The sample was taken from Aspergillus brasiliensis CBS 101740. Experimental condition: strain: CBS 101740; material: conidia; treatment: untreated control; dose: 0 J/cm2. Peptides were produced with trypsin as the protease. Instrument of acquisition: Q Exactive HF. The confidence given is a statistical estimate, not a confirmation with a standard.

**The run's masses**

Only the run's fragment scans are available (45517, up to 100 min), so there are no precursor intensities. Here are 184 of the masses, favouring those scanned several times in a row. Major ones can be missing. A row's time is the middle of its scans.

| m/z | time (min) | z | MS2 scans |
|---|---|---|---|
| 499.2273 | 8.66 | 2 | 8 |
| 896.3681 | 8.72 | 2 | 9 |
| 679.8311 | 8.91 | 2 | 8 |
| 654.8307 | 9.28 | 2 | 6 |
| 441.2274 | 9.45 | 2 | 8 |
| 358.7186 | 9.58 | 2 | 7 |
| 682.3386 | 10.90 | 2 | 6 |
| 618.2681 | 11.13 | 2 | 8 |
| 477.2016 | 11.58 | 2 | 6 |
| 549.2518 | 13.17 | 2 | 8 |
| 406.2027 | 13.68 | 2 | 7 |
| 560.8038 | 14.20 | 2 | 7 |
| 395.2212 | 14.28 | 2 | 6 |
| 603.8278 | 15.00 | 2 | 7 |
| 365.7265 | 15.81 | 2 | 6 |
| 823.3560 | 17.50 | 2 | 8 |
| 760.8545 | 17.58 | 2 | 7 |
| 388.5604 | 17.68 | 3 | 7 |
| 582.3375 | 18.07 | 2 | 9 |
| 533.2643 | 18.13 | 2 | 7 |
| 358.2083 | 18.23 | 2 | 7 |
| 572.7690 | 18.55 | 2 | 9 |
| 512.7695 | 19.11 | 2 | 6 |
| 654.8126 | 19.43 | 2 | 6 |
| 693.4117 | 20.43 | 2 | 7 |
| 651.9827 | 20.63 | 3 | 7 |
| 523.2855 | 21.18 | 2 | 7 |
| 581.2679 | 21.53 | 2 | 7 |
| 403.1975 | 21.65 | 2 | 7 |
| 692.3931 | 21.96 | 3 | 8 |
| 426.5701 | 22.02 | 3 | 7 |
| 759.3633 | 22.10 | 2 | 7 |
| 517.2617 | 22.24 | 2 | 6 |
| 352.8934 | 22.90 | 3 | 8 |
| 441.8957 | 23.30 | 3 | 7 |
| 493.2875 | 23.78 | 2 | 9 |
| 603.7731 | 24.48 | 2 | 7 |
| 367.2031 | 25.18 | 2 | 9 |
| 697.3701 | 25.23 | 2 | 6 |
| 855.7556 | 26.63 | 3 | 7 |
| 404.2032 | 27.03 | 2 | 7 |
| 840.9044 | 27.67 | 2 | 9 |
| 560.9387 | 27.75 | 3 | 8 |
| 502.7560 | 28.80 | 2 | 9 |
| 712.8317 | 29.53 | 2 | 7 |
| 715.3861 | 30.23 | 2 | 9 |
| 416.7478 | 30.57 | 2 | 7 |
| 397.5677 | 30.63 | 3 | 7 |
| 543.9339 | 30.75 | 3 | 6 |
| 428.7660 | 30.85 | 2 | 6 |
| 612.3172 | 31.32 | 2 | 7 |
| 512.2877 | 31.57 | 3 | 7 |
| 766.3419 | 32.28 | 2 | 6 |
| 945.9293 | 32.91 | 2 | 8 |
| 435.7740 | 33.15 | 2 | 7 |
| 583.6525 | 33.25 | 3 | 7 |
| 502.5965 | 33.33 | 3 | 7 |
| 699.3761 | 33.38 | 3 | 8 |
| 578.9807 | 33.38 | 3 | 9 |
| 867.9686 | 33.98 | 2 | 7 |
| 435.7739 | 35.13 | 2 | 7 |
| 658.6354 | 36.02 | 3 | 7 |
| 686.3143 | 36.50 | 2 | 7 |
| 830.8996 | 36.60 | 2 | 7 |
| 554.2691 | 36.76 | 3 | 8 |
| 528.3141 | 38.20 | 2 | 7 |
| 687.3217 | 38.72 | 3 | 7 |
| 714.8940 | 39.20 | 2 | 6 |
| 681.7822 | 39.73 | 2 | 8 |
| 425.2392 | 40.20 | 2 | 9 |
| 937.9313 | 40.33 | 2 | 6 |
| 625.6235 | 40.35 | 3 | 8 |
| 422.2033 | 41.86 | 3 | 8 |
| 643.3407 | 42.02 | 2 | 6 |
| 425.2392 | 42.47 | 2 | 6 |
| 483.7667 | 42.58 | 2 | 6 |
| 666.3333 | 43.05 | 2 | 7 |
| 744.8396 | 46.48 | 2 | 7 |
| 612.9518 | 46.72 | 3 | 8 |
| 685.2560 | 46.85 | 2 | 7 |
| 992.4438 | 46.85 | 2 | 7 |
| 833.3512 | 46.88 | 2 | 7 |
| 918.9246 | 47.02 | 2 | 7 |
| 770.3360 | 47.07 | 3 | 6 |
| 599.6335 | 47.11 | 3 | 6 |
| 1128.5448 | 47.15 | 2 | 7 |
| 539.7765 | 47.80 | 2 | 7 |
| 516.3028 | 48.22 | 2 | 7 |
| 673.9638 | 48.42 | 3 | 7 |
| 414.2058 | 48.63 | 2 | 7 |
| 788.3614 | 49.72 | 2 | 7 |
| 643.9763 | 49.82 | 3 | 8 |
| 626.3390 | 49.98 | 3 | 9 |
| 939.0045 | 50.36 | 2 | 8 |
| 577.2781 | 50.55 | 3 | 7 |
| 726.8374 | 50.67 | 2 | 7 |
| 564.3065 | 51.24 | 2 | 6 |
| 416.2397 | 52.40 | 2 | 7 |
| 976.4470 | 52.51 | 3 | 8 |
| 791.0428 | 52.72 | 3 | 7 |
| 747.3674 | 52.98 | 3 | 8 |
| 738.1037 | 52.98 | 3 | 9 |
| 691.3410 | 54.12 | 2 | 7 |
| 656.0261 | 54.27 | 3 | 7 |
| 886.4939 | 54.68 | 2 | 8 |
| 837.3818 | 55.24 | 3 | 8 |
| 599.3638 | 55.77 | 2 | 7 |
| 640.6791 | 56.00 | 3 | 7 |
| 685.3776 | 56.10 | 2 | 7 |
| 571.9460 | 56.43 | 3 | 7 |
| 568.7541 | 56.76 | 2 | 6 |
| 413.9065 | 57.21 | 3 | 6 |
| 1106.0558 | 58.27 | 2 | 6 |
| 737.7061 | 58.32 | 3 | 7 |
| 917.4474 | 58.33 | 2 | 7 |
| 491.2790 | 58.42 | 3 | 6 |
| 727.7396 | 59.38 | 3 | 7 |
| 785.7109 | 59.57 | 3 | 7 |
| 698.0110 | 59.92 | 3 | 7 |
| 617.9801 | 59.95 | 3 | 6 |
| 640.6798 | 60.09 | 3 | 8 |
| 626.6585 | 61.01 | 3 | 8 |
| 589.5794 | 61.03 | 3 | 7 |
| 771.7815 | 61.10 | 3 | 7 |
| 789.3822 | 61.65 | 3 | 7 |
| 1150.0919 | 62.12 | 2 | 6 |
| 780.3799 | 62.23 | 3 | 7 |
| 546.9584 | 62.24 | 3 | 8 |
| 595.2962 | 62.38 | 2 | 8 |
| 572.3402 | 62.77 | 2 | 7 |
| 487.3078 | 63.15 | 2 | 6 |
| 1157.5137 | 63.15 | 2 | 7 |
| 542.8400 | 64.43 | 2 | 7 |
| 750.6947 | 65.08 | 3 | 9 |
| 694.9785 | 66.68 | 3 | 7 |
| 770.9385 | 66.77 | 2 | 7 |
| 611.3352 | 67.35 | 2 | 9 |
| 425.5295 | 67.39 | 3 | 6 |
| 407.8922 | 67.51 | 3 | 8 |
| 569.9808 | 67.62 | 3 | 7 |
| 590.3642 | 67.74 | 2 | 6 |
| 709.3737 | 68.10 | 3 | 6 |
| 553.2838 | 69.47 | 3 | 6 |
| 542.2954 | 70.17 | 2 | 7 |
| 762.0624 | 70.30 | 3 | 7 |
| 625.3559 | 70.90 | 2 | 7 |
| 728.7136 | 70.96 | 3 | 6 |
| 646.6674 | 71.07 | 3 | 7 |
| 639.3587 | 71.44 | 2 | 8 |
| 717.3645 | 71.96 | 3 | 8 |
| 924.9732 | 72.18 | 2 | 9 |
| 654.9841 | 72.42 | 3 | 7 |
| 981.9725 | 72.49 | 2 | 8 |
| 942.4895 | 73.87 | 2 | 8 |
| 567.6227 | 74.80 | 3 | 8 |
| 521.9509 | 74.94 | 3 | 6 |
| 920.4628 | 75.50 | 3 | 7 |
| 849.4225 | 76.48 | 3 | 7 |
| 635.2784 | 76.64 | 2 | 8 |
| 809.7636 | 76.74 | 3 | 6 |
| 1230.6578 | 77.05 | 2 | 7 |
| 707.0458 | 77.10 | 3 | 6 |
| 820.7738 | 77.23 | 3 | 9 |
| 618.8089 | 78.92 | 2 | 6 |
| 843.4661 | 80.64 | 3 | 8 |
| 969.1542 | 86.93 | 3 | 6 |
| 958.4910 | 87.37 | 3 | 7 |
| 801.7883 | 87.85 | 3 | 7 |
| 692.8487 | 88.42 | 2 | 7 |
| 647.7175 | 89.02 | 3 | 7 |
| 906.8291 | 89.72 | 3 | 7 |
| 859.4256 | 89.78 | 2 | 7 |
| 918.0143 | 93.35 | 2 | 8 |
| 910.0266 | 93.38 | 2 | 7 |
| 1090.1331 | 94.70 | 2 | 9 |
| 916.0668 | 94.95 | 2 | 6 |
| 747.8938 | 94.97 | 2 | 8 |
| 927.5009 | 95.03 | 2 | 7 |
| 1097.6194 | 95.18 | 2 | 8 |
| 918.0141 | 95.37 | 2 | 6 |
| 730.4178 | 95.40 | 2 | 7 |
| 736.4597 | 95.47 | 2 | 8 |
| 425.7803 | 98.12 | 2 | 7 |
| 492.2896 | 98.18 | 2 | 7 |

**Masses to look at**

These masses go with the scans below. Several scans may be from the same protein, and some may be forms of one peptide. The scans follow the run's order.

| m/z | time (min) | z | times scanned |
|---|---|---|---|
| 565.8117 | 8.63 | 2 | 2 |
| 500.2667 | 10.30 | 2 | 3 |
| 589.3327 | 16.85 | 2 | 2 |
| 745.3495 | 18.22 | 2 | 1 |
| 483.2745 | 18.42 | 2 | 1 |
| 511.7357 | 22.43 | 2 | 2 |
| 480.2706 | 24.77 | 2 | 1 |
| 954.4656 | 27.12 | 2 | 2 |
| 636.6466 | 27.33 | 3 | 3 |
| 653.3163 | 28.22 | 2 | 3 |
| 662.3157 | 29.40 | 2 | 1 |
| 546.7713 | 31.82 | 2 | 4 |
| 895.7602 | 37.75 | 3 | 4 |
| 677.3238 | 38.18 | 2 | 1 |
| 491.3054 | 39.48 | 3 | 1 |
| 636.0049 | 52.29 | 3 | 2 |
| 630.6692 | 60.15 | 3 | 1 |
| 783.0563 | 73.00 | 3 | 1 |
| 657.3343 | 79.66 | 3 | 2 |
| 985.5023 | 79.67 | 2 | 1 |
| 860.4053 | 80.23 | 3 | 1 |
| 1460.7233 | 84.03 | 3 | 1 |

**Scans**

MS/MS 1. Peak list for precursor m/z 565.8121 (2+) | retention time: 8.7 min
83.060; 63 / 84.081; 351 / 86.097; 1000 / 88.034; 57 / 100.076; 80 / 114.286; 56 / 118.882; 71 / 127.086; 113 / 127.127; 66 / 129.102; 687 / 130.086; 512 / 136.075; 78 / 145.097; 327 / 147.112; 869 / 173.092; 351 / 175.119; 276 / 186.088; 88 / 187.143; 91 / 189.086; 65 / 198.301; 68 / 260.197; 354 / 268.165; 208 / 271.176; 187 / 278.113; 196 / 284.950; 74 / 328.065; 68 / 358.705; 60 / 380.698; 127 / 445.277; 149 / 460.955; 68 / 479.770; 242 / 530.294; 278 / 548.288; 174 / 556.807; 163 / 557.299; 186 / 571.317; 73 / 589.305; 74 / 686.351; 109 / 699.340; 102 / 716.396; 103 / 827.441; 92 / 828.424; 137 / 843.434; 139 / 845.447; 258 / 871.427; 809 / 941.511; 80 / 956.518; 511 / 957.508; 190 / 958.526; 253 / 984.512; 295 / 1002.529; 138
Interpretation: ATIERDGQLK
P(correct): 0.99
Annotated peaks:
84.081	imm(K-NH3)
86.097	imm(L/I)
129.102	y1-H2O
130.086	y1-NH3
145.097	a2
147.112	y1
173.092	b2
186.088	int(GQ)
260.197	y2
268.165	b3-H2O
358.705	y6 2+
445.277	y4
479.770	y8 2+
530.294	y9 2+
556.807	parent-H2O 2+
557.299	parent-NH3 2+
571.317	b5
686.351	b6
716.396	y6
827.441	y7-H2O
828.424	y7-NH3
843.434	a8
845.447	y7
871.427	b8
941.511	y8-NH3
956.518	a9
958.526	y8
984.512	b9

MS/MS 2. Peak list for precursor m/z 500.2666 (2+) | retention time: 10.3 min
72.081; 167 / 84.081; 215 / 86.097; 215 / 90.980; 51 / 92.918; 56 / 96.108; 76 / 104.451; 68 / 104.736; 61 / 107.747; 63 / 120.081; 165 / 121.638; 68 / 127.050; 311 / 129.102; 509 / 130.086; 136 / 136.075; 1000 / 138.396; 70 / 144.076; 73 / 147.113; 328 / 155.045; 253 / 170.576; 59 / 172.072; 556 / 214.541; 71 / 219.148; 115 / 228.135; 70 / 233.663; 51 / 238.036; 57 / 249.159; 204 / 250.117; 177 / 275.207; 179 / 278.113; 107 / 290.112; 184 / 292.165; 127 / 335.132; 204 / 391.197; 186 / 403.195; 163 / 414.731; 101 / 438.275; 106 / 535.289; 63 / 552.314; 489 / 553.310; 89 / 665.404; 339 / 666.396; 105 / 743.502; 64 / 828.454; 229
Interpretation: GNYINYKK
P(correct): 0.99
Annotated peaks:
84.081	imm(K-NH3)
86.097	imm(L/I)
129.102	y1-H2O
130.086	y1-NH3
136.075	imm(Y)
144.076	a2
147.113	y1
155.045	b2-NH3
172.072	b2
228.135	int(IN)
250.117	int(NY-CO)
275.207	y2
278.113	int(NY)
292.165	int(YK)
335.132	b3
391.197	int(NYI)
414.731	y6 2+
438.275	y3
535.289	y4-NH3
552.314	y4
665.404	y5
828.454	y6

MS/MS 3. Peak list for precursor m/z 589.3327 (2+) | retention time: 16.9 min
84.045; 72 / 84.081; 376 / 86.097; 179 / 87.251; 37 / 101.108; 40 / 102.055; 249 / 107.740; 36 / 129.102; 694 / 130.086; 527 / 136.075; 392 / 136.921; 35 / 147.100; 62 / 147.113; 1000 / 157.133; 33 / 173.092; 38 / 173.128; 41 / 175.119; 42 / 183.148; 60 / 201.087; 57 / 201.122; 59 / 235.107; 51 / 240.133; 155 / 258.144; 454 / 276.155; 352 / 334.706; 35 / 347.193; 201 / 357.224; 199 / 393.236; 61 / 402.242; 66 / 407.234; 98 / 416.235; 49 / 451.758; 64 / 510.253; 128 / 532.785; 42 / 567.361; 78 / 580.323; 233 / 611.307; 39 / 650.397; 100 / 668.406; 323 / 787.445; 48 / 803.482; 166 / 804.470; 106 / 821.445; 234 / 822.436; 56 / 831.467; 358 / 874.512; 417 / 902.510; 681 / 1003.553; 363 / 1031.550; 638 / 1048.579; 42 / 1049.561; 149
Interpretation: LSRPLTYAEK
P(correct): 0.99
Annotated peaks:
84.045	imm(E-H2O)
84.081	imm(K-NH3)
86.097	imm(L/I)
101.108	imm(K)
102.055	imm(E)
129.102	y1-H2O
130.086	y1-NH3
136.075	imm(Y)
147.113	y1
173.092	int(AE-CO)
173.128	a2
201.087	int(AE)
201.122	b2
235.107	int(YA)
258.144	y2-H2O
276.155	y2
334.706	b6 2+
347.193	y3
357.224	b3
407.234	b7-H2O 2+
416.235	b7 2+
451.758	b8 2+
510.253	y4
532.785	y9 2+
567.361	b5
580.323	parent-H2O 2+
611.307	y5
650.397	b6-H2O
668.406	b6
821.445	y7
831.467	b7
874.512	a8
902.510	b8
1003.553	a9
1031.550	b9

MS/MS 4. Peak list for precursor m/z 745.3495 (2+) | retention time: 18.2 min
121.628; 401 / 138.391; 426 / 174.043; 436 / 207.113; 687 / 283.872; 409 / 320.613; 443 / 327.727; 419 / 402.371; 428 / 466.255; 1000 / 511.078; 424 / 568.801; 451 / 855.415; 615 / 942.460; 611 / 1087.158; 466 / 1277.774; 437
Interpretation: SFGQQSGGFQPGHR
P(correct): 0.60
Annotated peaks:
207.113	a2
466.255	y4
855.415	y8
942.460	y9

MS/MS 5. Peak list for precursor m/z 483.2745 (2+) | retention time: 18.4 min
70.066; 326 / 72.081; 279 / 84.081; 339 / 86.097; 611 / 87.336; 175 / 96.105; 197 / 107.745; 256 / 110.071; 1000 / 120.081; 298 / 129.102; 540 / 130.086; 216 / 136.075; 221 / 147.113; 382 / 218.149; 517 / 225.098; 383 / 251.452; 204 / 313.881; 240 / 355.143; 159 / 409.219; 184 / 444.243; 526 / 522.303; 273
Interpretation: HSLALPEAK
P(correct): 0.99
Annotated peaks:
70.066	imm(P)
84.081	imm(K-NH3)
86.097	imm(L/I)
110.071	imm(H)
129.102	y1-H2O
130.086	y1-NH3
147.113	y1
218.149	y2
225.098	b2
409.219	b4
444.243	y4
522.303	b5

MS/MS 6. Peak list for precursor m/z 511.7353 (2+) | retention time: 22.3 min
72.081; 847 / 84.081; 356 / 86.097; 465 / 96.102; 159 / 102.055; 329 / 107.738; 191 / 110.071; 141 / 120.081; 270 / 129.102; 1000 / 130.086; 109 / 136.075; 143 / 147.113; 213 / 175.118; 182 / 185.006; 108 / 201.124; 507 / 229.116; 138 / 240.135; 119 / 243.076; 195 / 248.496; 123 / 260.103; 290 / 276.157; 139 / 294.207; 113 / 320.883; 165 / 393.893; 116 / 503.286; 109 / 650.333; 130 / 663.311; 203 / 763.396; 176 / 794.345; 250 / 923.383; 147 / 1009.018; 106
Interpretation: VEMC[Carbamidomethyl]NLEK
P(correct): 0.99
Annotated peaks:
72.081	imm(V)
84.081	imm(K-NH3)
86.097	imm(L/I)
102.055	imm(E)
129.102	y1-H2O
130.086	y1-NH3
147.113	y1
201.124	a2
229.116	b2
276.157	y2
503.286	y4
663.311	y5
794.345	y6
923.383	y7

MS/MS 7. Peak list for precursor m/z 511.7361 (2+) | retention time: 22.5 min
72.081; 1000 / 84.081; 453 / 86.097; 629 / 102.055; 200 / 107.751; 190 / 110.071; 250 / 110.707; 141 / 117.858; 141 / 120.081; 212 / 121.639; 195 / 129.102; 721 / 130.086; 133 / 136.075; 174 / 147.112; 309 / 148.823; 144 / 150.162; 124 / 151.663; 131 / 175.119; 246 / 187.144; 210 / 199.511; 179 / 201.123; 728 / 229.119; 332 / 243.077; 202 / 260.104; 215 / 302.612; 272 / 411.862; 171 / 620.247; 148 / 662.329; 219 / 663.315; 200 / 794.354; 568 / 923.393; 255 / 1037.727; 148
The same precursor as scan 6 and at about the same time. Shared peaks include scan 6's b2, y1, y5, y6 and y7.
Interpretation: VEMC[Carbamidomethyl]NLEK
P(correct): 0.98
Annotated peaks:
72.081	imm(V)
84.081	imm(K-NH3)
86.097	imm(L/I)
102.055	imm(E)
129.102	y1-H2O
130.086	y1-NH3
147.112	y1
201.123	a2
229.119	b2
663.315	y5
794.354	y6
923.393	y7

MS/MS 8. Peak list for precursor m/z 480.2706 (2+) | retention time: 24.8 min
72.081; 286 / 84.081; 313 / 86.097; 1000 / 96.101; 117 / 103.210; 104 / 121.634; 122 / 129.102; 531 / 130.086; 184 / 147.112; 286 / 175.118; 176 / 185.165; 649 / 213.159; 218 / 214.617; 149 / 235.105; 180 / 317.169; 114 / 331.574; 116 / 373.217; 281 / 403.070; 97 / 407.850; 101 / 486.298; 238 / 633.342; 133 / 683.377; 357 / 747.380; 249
Interpretation: LVNM[Oxidation]LPTR
P(correct): 0.99
Annotated peaks:
72.081	imm(V)
86.097	imm(L/I)
175.118	y1
185.165	a2
213.159	b2
317.169	y5 2+
373.217	y3
486.298	y4
633.342	y5
683.377	y6-CH4SO
747.380	y6

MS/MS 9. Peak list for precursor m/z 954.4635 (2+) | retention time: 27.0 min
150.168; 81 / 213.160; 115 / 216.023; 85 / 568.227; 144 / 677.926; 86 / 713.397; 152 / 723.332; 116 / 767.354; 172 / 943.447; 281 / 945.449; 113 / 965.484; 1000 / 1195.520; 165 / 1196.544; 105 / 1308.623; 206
Interpretation: VLYSHLDDPHGQEIER
P(correct): 0.90
Annotated peaks:
213.160	b2
713.397	b6
723.332	y12 2+
943.447	b8
945.449	parent-H2O 2+
965.484	y8
1195.520	y10
1308.623	y11

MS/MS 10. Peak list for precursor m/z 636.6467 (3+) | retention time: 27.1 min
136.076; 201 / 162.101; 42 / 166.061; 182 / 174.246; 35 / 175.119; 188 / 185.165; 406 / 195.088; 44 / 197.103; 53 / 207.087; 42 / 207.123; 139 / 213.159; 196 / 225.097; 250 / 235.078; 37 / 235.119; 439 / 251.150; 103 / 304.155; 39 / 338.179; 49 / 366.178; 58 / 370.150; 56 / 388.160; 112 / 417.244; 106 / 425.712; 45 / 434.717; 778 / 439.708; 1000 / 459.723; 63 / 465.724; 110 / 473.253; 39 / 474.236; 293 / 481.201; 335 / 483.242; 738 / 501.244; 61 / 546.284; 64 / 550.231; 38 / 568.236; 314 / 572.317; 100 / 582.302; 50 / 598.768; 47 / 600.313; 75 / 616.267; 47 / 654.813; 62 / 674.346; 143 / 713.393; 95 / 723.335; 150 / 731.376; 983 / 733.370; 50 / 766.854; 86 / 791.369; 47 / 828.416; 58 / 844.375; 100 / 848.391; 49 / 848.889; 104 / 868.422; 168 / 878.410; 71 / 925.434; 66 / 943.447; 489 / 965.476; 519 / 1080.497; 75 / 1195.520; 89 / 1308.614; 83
Same neutral mass as scan 9, in a different charge state and at about the same time. Shared peaks include scan 9's b2, b6, b8, y8, y10, y11 and y12 2+.
Interpretation: VLYSHLDDPHGQEIER
P(correct): 0.99
Annotated peaks:
136.076	imm(Y)
175.119	y1
185.165	a2
195.088	int(HG)
197.103	int(SH-CO)
207.087	int(SH-H2O)
207.123	int(PH-CO)
213.159	b2
225.097	int(SH)
235.119	int(PH)
251.150	int(HL)
338.179	int(SHL)
366.178	int(HLD)
370.150	int(YSH-H2O)
388.160	int(YSH)
417.244	y3
425.712	y7-H2O 2+
434.717	y7 2+
474.236	y8-H2O 2+
481.201	int(HLDD)
483.242	y8 2+
501.244	int(LYSH)
546.284	y4
572.317	a5
582.302	b5-H2O
600.313	b5
654.813	y11 2+
674.346	y5
713.393	b6
723.335	y12 2+
731.376	y6
766.854	y13 2+
828.416	b7
848.391	y14 2+
868.422	y7
925.434	b8-H2O
943.447	b8
965.476	y8
1080.497	y9
1195.520	y10
1308.614	y11

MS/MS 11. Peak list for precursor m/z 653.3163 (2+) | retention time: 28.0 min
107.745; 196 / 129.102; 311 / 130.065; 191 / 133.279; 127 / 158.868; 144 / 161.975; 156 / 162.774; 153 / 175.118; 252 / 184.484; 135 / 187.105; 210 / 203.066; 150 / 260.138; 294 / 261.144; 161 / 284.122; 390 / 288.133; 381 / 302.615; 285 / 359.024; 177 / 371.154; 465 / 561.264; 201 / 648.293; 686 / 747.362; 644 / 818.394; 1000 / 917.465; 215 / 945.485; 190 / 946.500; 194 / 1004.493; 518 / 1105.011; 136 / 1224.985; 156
Interpretation: DSVSVAVSPSSDR
P(correct): 0.99
Annotated peaks:
175.118	y1
187.105	int(SV)
203.066	b2
284.122	b3-H2O
371.154	b4-H2O
561.264	y5
648.293	y6
747.362	y7
818.394	y8
917.465	y9
1004.493	y10

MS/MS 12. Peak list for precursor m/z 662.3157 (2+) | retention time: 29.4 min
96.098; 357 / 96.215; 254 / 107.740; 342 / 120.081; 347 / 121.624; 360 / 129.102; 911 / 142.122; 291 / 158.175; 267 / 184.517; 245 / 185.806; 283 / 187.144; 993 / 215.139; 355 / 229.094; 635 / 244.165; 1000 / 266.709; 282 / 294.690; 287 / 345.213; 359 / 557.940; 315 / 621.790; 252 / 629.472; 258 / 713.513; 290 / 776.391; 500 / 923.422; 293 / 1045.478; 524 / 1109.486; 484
Interpretation: LTGEM[Oxidation]SGWTTPK
P(correct): 0.90
Annotated peaks:
129.102	y1-H2O
187.144	a2
215.139	b2
244.165	y2
345.213	y3
776.391	y7
923.422	y8
1109.486	y10

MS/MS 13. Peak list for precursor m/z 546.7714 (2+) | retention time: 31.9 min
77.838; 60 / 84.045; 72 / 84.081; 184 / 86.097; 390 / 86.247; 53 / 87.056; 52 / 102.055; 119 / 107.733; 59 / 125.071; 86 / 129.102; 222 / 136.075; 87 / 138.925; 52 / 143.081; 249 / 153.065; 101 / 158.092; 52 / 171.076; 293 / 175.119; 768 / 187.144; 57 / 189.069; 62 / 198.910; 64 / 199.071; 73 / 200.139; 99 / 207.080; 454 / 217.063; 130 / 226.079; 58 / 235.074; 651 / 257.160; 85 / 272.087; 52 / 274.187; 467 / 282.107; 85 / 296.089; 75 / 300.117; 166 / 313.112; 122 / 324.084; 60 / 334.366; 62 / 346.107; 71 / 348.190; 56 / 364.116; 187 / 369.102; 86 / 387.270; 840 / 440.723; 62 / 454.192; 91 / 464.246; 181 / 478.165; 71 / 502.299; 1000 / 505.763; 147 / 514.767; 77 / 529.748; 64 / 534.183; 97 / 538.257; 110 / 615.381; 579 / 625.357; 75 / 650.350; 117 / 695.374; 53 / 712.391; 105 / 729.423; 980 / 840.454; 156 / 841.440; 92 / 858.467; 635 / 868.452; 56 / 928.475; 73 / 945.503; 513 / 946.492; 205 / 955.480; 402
Interpretation: M[Oxidation]SENLDIVR
P(correct): 0.99
Annotated peaks:
84.045	imm(E-H2O)
86.097	imm(L/I)
87.056	imm(N)
102.055	imm(E)
158.092	y1-NH3
171.076	b2-CH4SO
175.119	y1
207.080	a2
217.063	b2-H2O
235.074	b2
257.160	y2-NH3
274.187	y2
300.117	b3-CH4SO
346.107	b3-H2O
364.116	b3
387.270	y3
464.246	y8-H2O 2+
478.165	b4
502.299	y4
538.257	parent-NH3 2+
615.381	y5
712.391	y6-NH3
729.423	y6
840.454	y7-H2O
841.440	y7-NH3
858.467	y7
928.475	y8-NH3
945.503	y8

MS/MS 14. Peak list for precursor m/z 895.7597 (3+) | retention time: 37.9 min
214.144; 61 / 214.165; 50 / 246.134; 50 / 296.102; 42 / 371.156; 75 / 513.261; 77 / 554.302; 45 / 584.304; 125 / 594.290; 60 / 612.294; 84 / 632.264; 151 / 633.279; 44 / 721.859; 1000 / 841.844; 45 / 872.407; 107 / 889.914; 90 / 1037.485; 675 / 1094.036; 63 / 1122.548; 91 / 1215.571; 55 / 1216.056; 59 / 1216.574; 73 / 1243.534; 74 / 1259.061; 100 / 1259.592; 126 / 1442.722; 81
Interpretation: APSGEGLPAQGYDPGRDTYQAPPANR
P(correct): 0.60
Annotated peaks:
371.156	int(PSGE)
554.302	y5
584.304	a7
594.290	b7-H2O
612.294	b7
632.264	int(PAQGYD)
721.859	y13 2+
1037.485	y19 2+
1094.036	y20 2+
1122.548	y21 2+
1215.571	y23 2+
1442.722	y13

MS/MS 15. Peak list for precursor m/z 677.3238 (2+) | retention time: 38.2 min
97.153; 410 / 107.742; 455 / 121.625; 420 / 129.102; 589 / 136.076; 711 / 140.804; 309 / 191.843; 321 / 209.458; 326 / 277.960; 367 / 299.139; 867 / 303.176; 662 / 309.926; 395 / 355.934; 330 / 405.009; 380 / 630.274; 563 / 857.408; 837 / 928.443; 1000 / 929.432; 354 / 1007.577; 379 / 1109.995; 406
Interpretation: YYVAGGLPDDQR
P(correct): 0.90
Annotated peaks:
136.076	imm(Y)
299.139	a2
303.176	y2
630.274	y5
857.408	y8
928.443	y9

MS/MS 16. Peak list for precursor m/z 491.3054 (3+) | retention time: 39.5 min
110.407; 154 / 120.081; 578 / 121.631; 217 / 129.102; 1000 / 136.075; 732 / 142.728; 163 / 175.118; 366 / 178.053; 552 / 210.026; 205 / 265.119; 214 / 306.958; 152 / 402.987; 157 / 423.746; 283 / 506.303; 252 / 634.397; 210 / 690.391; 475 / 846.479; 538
Interpretation: KLVTALPDKAFLR
P(correct): 0.90
Annotated peaks:
120.081	imm(F)
175.118	y1
423.746	y7 2+
506.303	y4
634.397	y5
846.479	y7

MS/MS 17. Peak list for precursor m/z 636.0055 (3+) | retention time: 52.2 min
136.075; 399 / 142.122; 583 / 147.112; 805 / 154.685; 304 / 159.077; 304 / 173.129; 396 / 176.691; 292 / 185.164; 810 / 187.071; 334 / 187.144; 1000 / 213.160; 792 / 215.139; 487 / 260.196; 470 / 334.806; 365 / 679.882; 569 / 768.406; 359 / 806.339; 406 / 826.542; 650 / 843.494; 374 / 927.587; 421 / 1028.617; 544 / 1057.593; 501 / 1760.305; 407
Compared with scan 12, this peptide measures about 582.38 Da heavier. Shared peaks include scan 12's b2. Shifted by that mass: that scan's y2 to 826.542 (y7 here), y3 to 927.587 (y8 here).
Interpretation: LTGEM[Oxidation]SGWTTPKDIILK
P(correct): 0.99
Annotated peaks:
147.112	y1
159.077	int(TG)
187.071	int(GE)
187.144	y3 2+
215.139	b2
260.196	y2
679.882	y12 2+
826.542	y7
927.587	y8
1028.617	y9

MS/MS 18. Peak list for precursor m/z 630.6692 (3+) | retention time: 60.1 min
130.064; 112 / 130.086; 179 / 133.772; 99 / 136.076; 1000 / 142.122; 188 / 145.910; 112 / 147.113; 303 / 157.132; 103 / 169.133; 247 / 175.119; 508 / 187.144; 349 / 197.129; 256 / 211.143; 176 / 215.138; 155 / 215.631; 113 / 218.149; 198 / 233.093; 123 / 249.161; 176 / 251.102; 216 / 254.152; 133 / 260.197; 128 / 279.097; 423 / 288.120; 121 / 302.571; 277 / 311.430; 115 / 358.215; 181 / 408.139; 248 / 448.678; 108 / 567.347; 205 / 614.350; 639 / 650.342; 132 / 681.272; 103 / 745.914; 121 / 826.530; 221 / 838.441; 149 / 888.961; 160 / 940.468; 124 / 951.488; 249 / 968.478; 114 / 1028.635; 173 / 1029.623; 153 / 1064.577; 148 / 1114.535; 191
Against scan 17, this peptide measures about 16.01 Da lighter. Recurring here: scan 17's b2, y1, y2, y3 2+, y7 and y9.
Interpretation: LTGEMSGWTTPKDIILK
P(correct): 0.90
Annotated peaks:
130.086	y1-NH3
147.113	y1
187.144	y3 2+
197.129	b2-H2O
215.138	b2
254.152	b3-H2O
260.197	y2
288.120	int(TGE)
567.347	int(PKDII)
826.530	y7
838.441	y15 2+
888.961	y16 2+
1028.635	y9

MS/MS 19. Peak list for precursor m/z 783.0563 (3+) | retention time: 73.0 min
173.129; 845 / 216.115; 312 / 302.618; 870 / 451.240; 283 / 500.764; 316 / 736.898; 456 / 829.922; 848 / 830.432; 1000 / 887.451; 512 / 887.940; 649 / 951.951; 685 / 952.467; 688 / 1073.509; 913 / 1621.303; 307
Interpretation: SIGWEDWSVANEGEAVLATRR isolated at M+1
P(correct): 0.90
Annotated peaks:
173.129	a2
736.898	y14 2+
829.922	y15 2+
887.451	y16 2+
951.951	y17 2+
1073.509	y19 2+

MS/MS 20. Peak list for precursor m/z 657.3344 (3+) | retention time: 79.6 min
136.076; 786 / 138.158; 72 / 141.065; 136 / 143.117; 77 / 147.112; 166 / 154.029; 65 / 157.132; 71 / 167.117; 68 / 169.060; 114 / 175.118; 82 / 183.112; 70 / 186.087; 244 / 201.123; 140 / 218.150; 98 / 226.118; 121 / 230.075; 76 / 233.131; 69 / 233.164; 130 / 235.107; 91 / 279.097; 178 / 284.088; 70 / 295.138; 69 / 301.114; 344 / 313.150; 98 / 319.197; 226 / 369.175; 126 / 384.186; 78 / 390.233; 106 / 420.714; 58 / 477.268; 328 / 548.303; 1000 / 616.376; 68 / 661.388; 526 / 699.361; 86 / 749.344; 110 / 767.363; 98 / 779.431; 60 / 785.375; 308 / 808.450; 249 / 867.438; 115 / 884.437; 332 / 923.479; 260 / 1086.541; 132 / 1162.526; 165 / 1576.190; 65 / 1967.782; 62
Interpretation: ANDINKEVYDFLASATAK
P(correct): 0.99
Annotated peaks:
136.076	imm(Y)
147.112	y1
169.060	b2-NH3
186.087	b2
201.123	y2-NH3
218.150	y2
230.075	int(ND)
279.097	int(YD)
284.088	b3-NH3
301.114	b3
319.197	y3
384.186	b7-H2O 2+
390.233	y4
477.268	y5
548.303	y6
661.388	y7
767.363	b7-H2O
785.375	b7
808.450	y8
884.437	b8
923.479	y9
1086.541	y10
1162.526	b10

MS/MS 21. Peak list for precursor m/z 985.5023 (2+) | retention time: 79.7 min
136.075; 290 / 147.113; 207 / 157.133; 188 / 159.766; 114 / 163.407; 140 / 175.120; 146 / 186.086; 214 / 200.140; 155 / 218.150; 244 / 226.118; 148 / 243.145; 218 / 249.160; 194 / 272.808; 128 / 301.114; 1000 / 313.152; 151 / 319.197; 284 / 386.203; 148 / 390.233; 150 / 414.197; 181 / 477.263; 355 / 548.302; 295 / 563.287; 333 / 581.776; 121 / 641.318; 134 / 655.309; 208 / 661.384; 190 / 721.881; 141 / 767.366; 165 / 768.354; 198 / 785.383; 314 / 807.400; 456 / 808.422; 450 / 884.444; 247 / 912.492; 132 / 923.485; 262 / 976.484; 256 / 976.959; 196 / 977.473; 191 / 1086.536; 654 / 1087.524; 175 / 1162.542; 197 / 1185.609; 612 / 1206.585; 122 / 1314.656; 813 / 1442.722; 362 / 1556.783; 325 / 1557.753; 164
The same neutral mass as scan 20, at another charge and at about the same time. The peaks in common include scan 20's y2, y3, y4, y5, y6, y7, y9 and y10.
Interpretation: ANDINKEVYDFLASATAK
P(correct): 0.90
Annotated peaks:
136.075	imm(Y)
147.113	y1
186.086	b2
200.140	y2-H2O
218.150	y2
243.145	int(NK)
301.114	b3
319.197	y3
386.203	a4
390.233	y4
414.197	b4
477.263	y5
548.302	y6
581.776	b10 2+
655.309	b11 2+
661.384	y7
721.881	y13 2+
767.366	b7-H2O
768.354	b7-NH3
785.383	b7
884.444	b8
923.485	y9
976.484	parent-H2O 2+
1086.536	y10
1162.542	b10
1185.609	y11
1314.656	y12
1556.783	y14

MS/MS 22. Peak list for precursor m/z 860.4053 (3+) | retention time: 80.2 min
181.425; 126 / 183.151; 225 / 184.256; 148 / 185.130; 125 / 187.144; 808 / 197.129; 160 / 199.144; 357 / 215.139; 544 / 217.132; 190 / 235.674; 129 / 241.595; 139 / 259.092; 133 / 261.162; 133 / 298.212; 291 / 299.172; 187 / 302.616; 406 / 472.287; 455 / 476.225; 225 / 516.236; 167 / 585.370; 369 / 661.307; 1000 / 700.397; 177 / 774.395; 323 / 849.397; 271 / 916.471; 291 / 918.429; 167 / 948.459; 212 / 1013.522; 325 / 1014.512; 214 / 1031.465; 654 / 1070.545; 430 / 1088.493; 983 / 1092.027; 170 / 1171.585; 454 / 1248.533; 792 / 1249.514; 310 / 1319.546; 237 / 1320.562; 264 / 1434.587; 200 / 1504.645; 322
Interpretation: TLEEYGGVILANAC[Carbamidomethyl]GPC[Carbamidomethyl]IGQWDR
P(correct): 0.90
Annotated peaks:
185.130	int(LA)
187.144	a2
197.129	b2-H2O
215.139	b2
259.092	int(EE)
298.212	int(ILA)
299.172	int(LAN)
476.225	y3
516.236	y8 2+
661.307	y5
774.395	y6
849.397	b8
1031.465	y8
1088.493	y9
1248.533	y10
1319.546	y11
1504.645	y13

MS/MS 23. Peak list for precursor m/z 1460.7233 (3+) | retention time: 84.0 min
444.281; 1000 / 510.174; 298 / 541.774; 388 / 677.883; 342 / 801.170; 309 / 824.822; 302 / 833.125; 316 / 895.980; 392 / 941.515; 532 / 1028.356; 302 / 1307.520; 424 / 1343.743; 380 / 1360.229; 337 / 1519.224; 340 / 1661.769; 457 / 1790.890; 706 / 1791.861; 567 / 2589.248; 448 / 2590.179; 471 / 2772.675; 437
Interpretation: ELREDEGAEYDQLIEIN[Deamidated]LSELEPHVNGPFTPDLATPISK
P(correct): 0.25
Other possibilities: ELREDEGAEYDQLIEINLSELEPHVN[Deamidated]GPFTPDLATPISK [0.20]; ELREDEGAEYDQLIEINLSELEPHVNGPFTPDLATPISK isolated at M+1 [0.15]
The 1 Da shift has two readings: isotope or deamidation.
Annotated peaks under the best match:
444.281	y4
895.980	y17 2+
941.515	y9
1307.520	b11
1343.743	y13
1519.224	b26 2+
1661.769	b14
2590.179	b22

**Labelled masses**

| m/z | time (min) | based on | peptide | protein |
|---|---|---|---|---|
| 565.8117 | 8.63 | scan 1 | ATIERDGQLK | Aconitate hydratase, mitochondrial (A0A1L9UNG2) |
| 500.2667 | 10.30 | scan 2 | GNYINYKK | Aconitate hydratase, mitochondrial (A0A1L9UNG2) |
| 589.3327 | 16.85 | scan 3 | LSRPLTYAEK | Aconitate hydratase, mitochondrial (A0A1L9UNG2) |
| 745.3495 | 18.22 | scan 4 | SFGQQSGGFQPGHR (uncertain) | RNB domain-containing protein (A0A1L9UQA1), if the peptide is right |
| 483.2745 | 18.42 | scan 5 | HSLALPEAK | RNB domain-containing protein (A0A1L9UQA1) |
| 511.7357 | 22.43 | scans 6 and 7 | VEMC[Carbamidomethyl]NLEK | Aconitate hydratase, mitochondrial (A0A1L9UNG2) |
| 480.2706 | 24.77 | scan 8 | LVNM[Oxidation]LPTR | RNB domain-containing protein (A0A1L9UQA1) |
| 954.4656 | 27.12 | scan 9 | VLYSHLDDPHGQEIER | Aconitate hydratase, mitochondrial (A0A1L9UNG2) |
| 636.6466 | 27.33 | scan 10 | VLYSHLDDPHGQEIER | Aconitate hydratase, mitochondrial (A0A1L9UNG2) |
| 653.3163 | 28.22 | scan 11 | DSVSVAVSPSSDR | Aconitate hydratase, mitochondrial (A0A1L9UNG2) |
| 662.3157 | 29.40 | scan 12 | LTGEM[Oxidation]SGWTTPK | Aconitate hydratase, mitochondrial (A0A1L9UNG2) |
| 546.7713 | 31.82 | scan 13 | M[Oxidation]SENLDIVR | Aconitate hydratase, mitochondrial (A0A1L9UNG2) |
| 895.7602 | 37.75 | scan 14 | APSGEGLPAQGYDPGRDTYQAPPANR (uncertain) | Aconitate hydratase, mitochondrial (A0A1L9UNG2), if the peptide is right |
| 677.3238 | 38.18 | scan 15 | YYVAGGLPDDQR | RNB domain-containing protein (A0A1L9UQA1) |
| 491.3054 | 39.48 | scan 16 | KLVTALPDKAFLR | RNB domain-containing protein (A0A1L9UQA1) |
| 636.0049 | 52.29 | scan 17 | LTGEM[Oxidation]SGWTTPKDIILK | Aconitate hydratase, mitochondrial (A0A1L9UNG2) |
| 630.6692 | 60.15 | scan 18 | LTGEMSGWTTPKDIILK | Aconitate hydratase, mitochondrial (A0A1L9UNG2) |
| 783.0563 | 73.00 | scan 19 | SIGWEDWSVANEGEAVLATRR isolated at M+1 | RNB domain-containing protein (A0A1L9UQA1) |
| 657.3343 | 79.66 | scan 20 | ANDINKEVYDFLASATAK | Aconitate hydratase, mitochondrial (A0A1L9UNG2) |
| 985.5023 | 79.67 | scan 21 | ANDINKEVYDFLASATAK | Aconitate hydratase, mitochondrial (A0A1L9UNG2) |
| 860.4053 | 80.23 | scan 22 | TLEEYGGVILANAC[Carbamidomethyl]GPC[Carbamidomethyl]IGQWDR | Aconitate hydratase, mitochondrial (A0A1L9UNG2) |
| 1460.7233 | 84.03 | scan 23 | ELREDEGAEYDQLIEIN[Deamidated]LSELEPHVNGPFTPDLATPISK (only a guess) | Aconitate hydratase, mitochondrial (A0A1L9UNG2), if the peptide is right |

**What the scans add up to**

- Scans 1, 2, 3, 6, 7, 9, 10, 11, 12, 13, 17, 18, 20, 21 and 22: 11 peptides of Aconitate hydratase, mitochondrial (ASPBRDRAFT_40905, A0A1L9UNG2). These scans cover residues 13-37, 40-65, 124-141, 215-231, 406-438 and 533-545 of its 760 residues. Scans 14 and 23 may belong here too.
- Scans 5, 8, 15, 16 and 19: 5 peptides of RNB domain-containing protein (ASPBRDRAFT_53918, A0A1L9UQA1). These scans cover residues 178-186, 733-753, 821-828, 966-978 and 1039-1050 of its 1370 residues. Scan 4 may belong here too.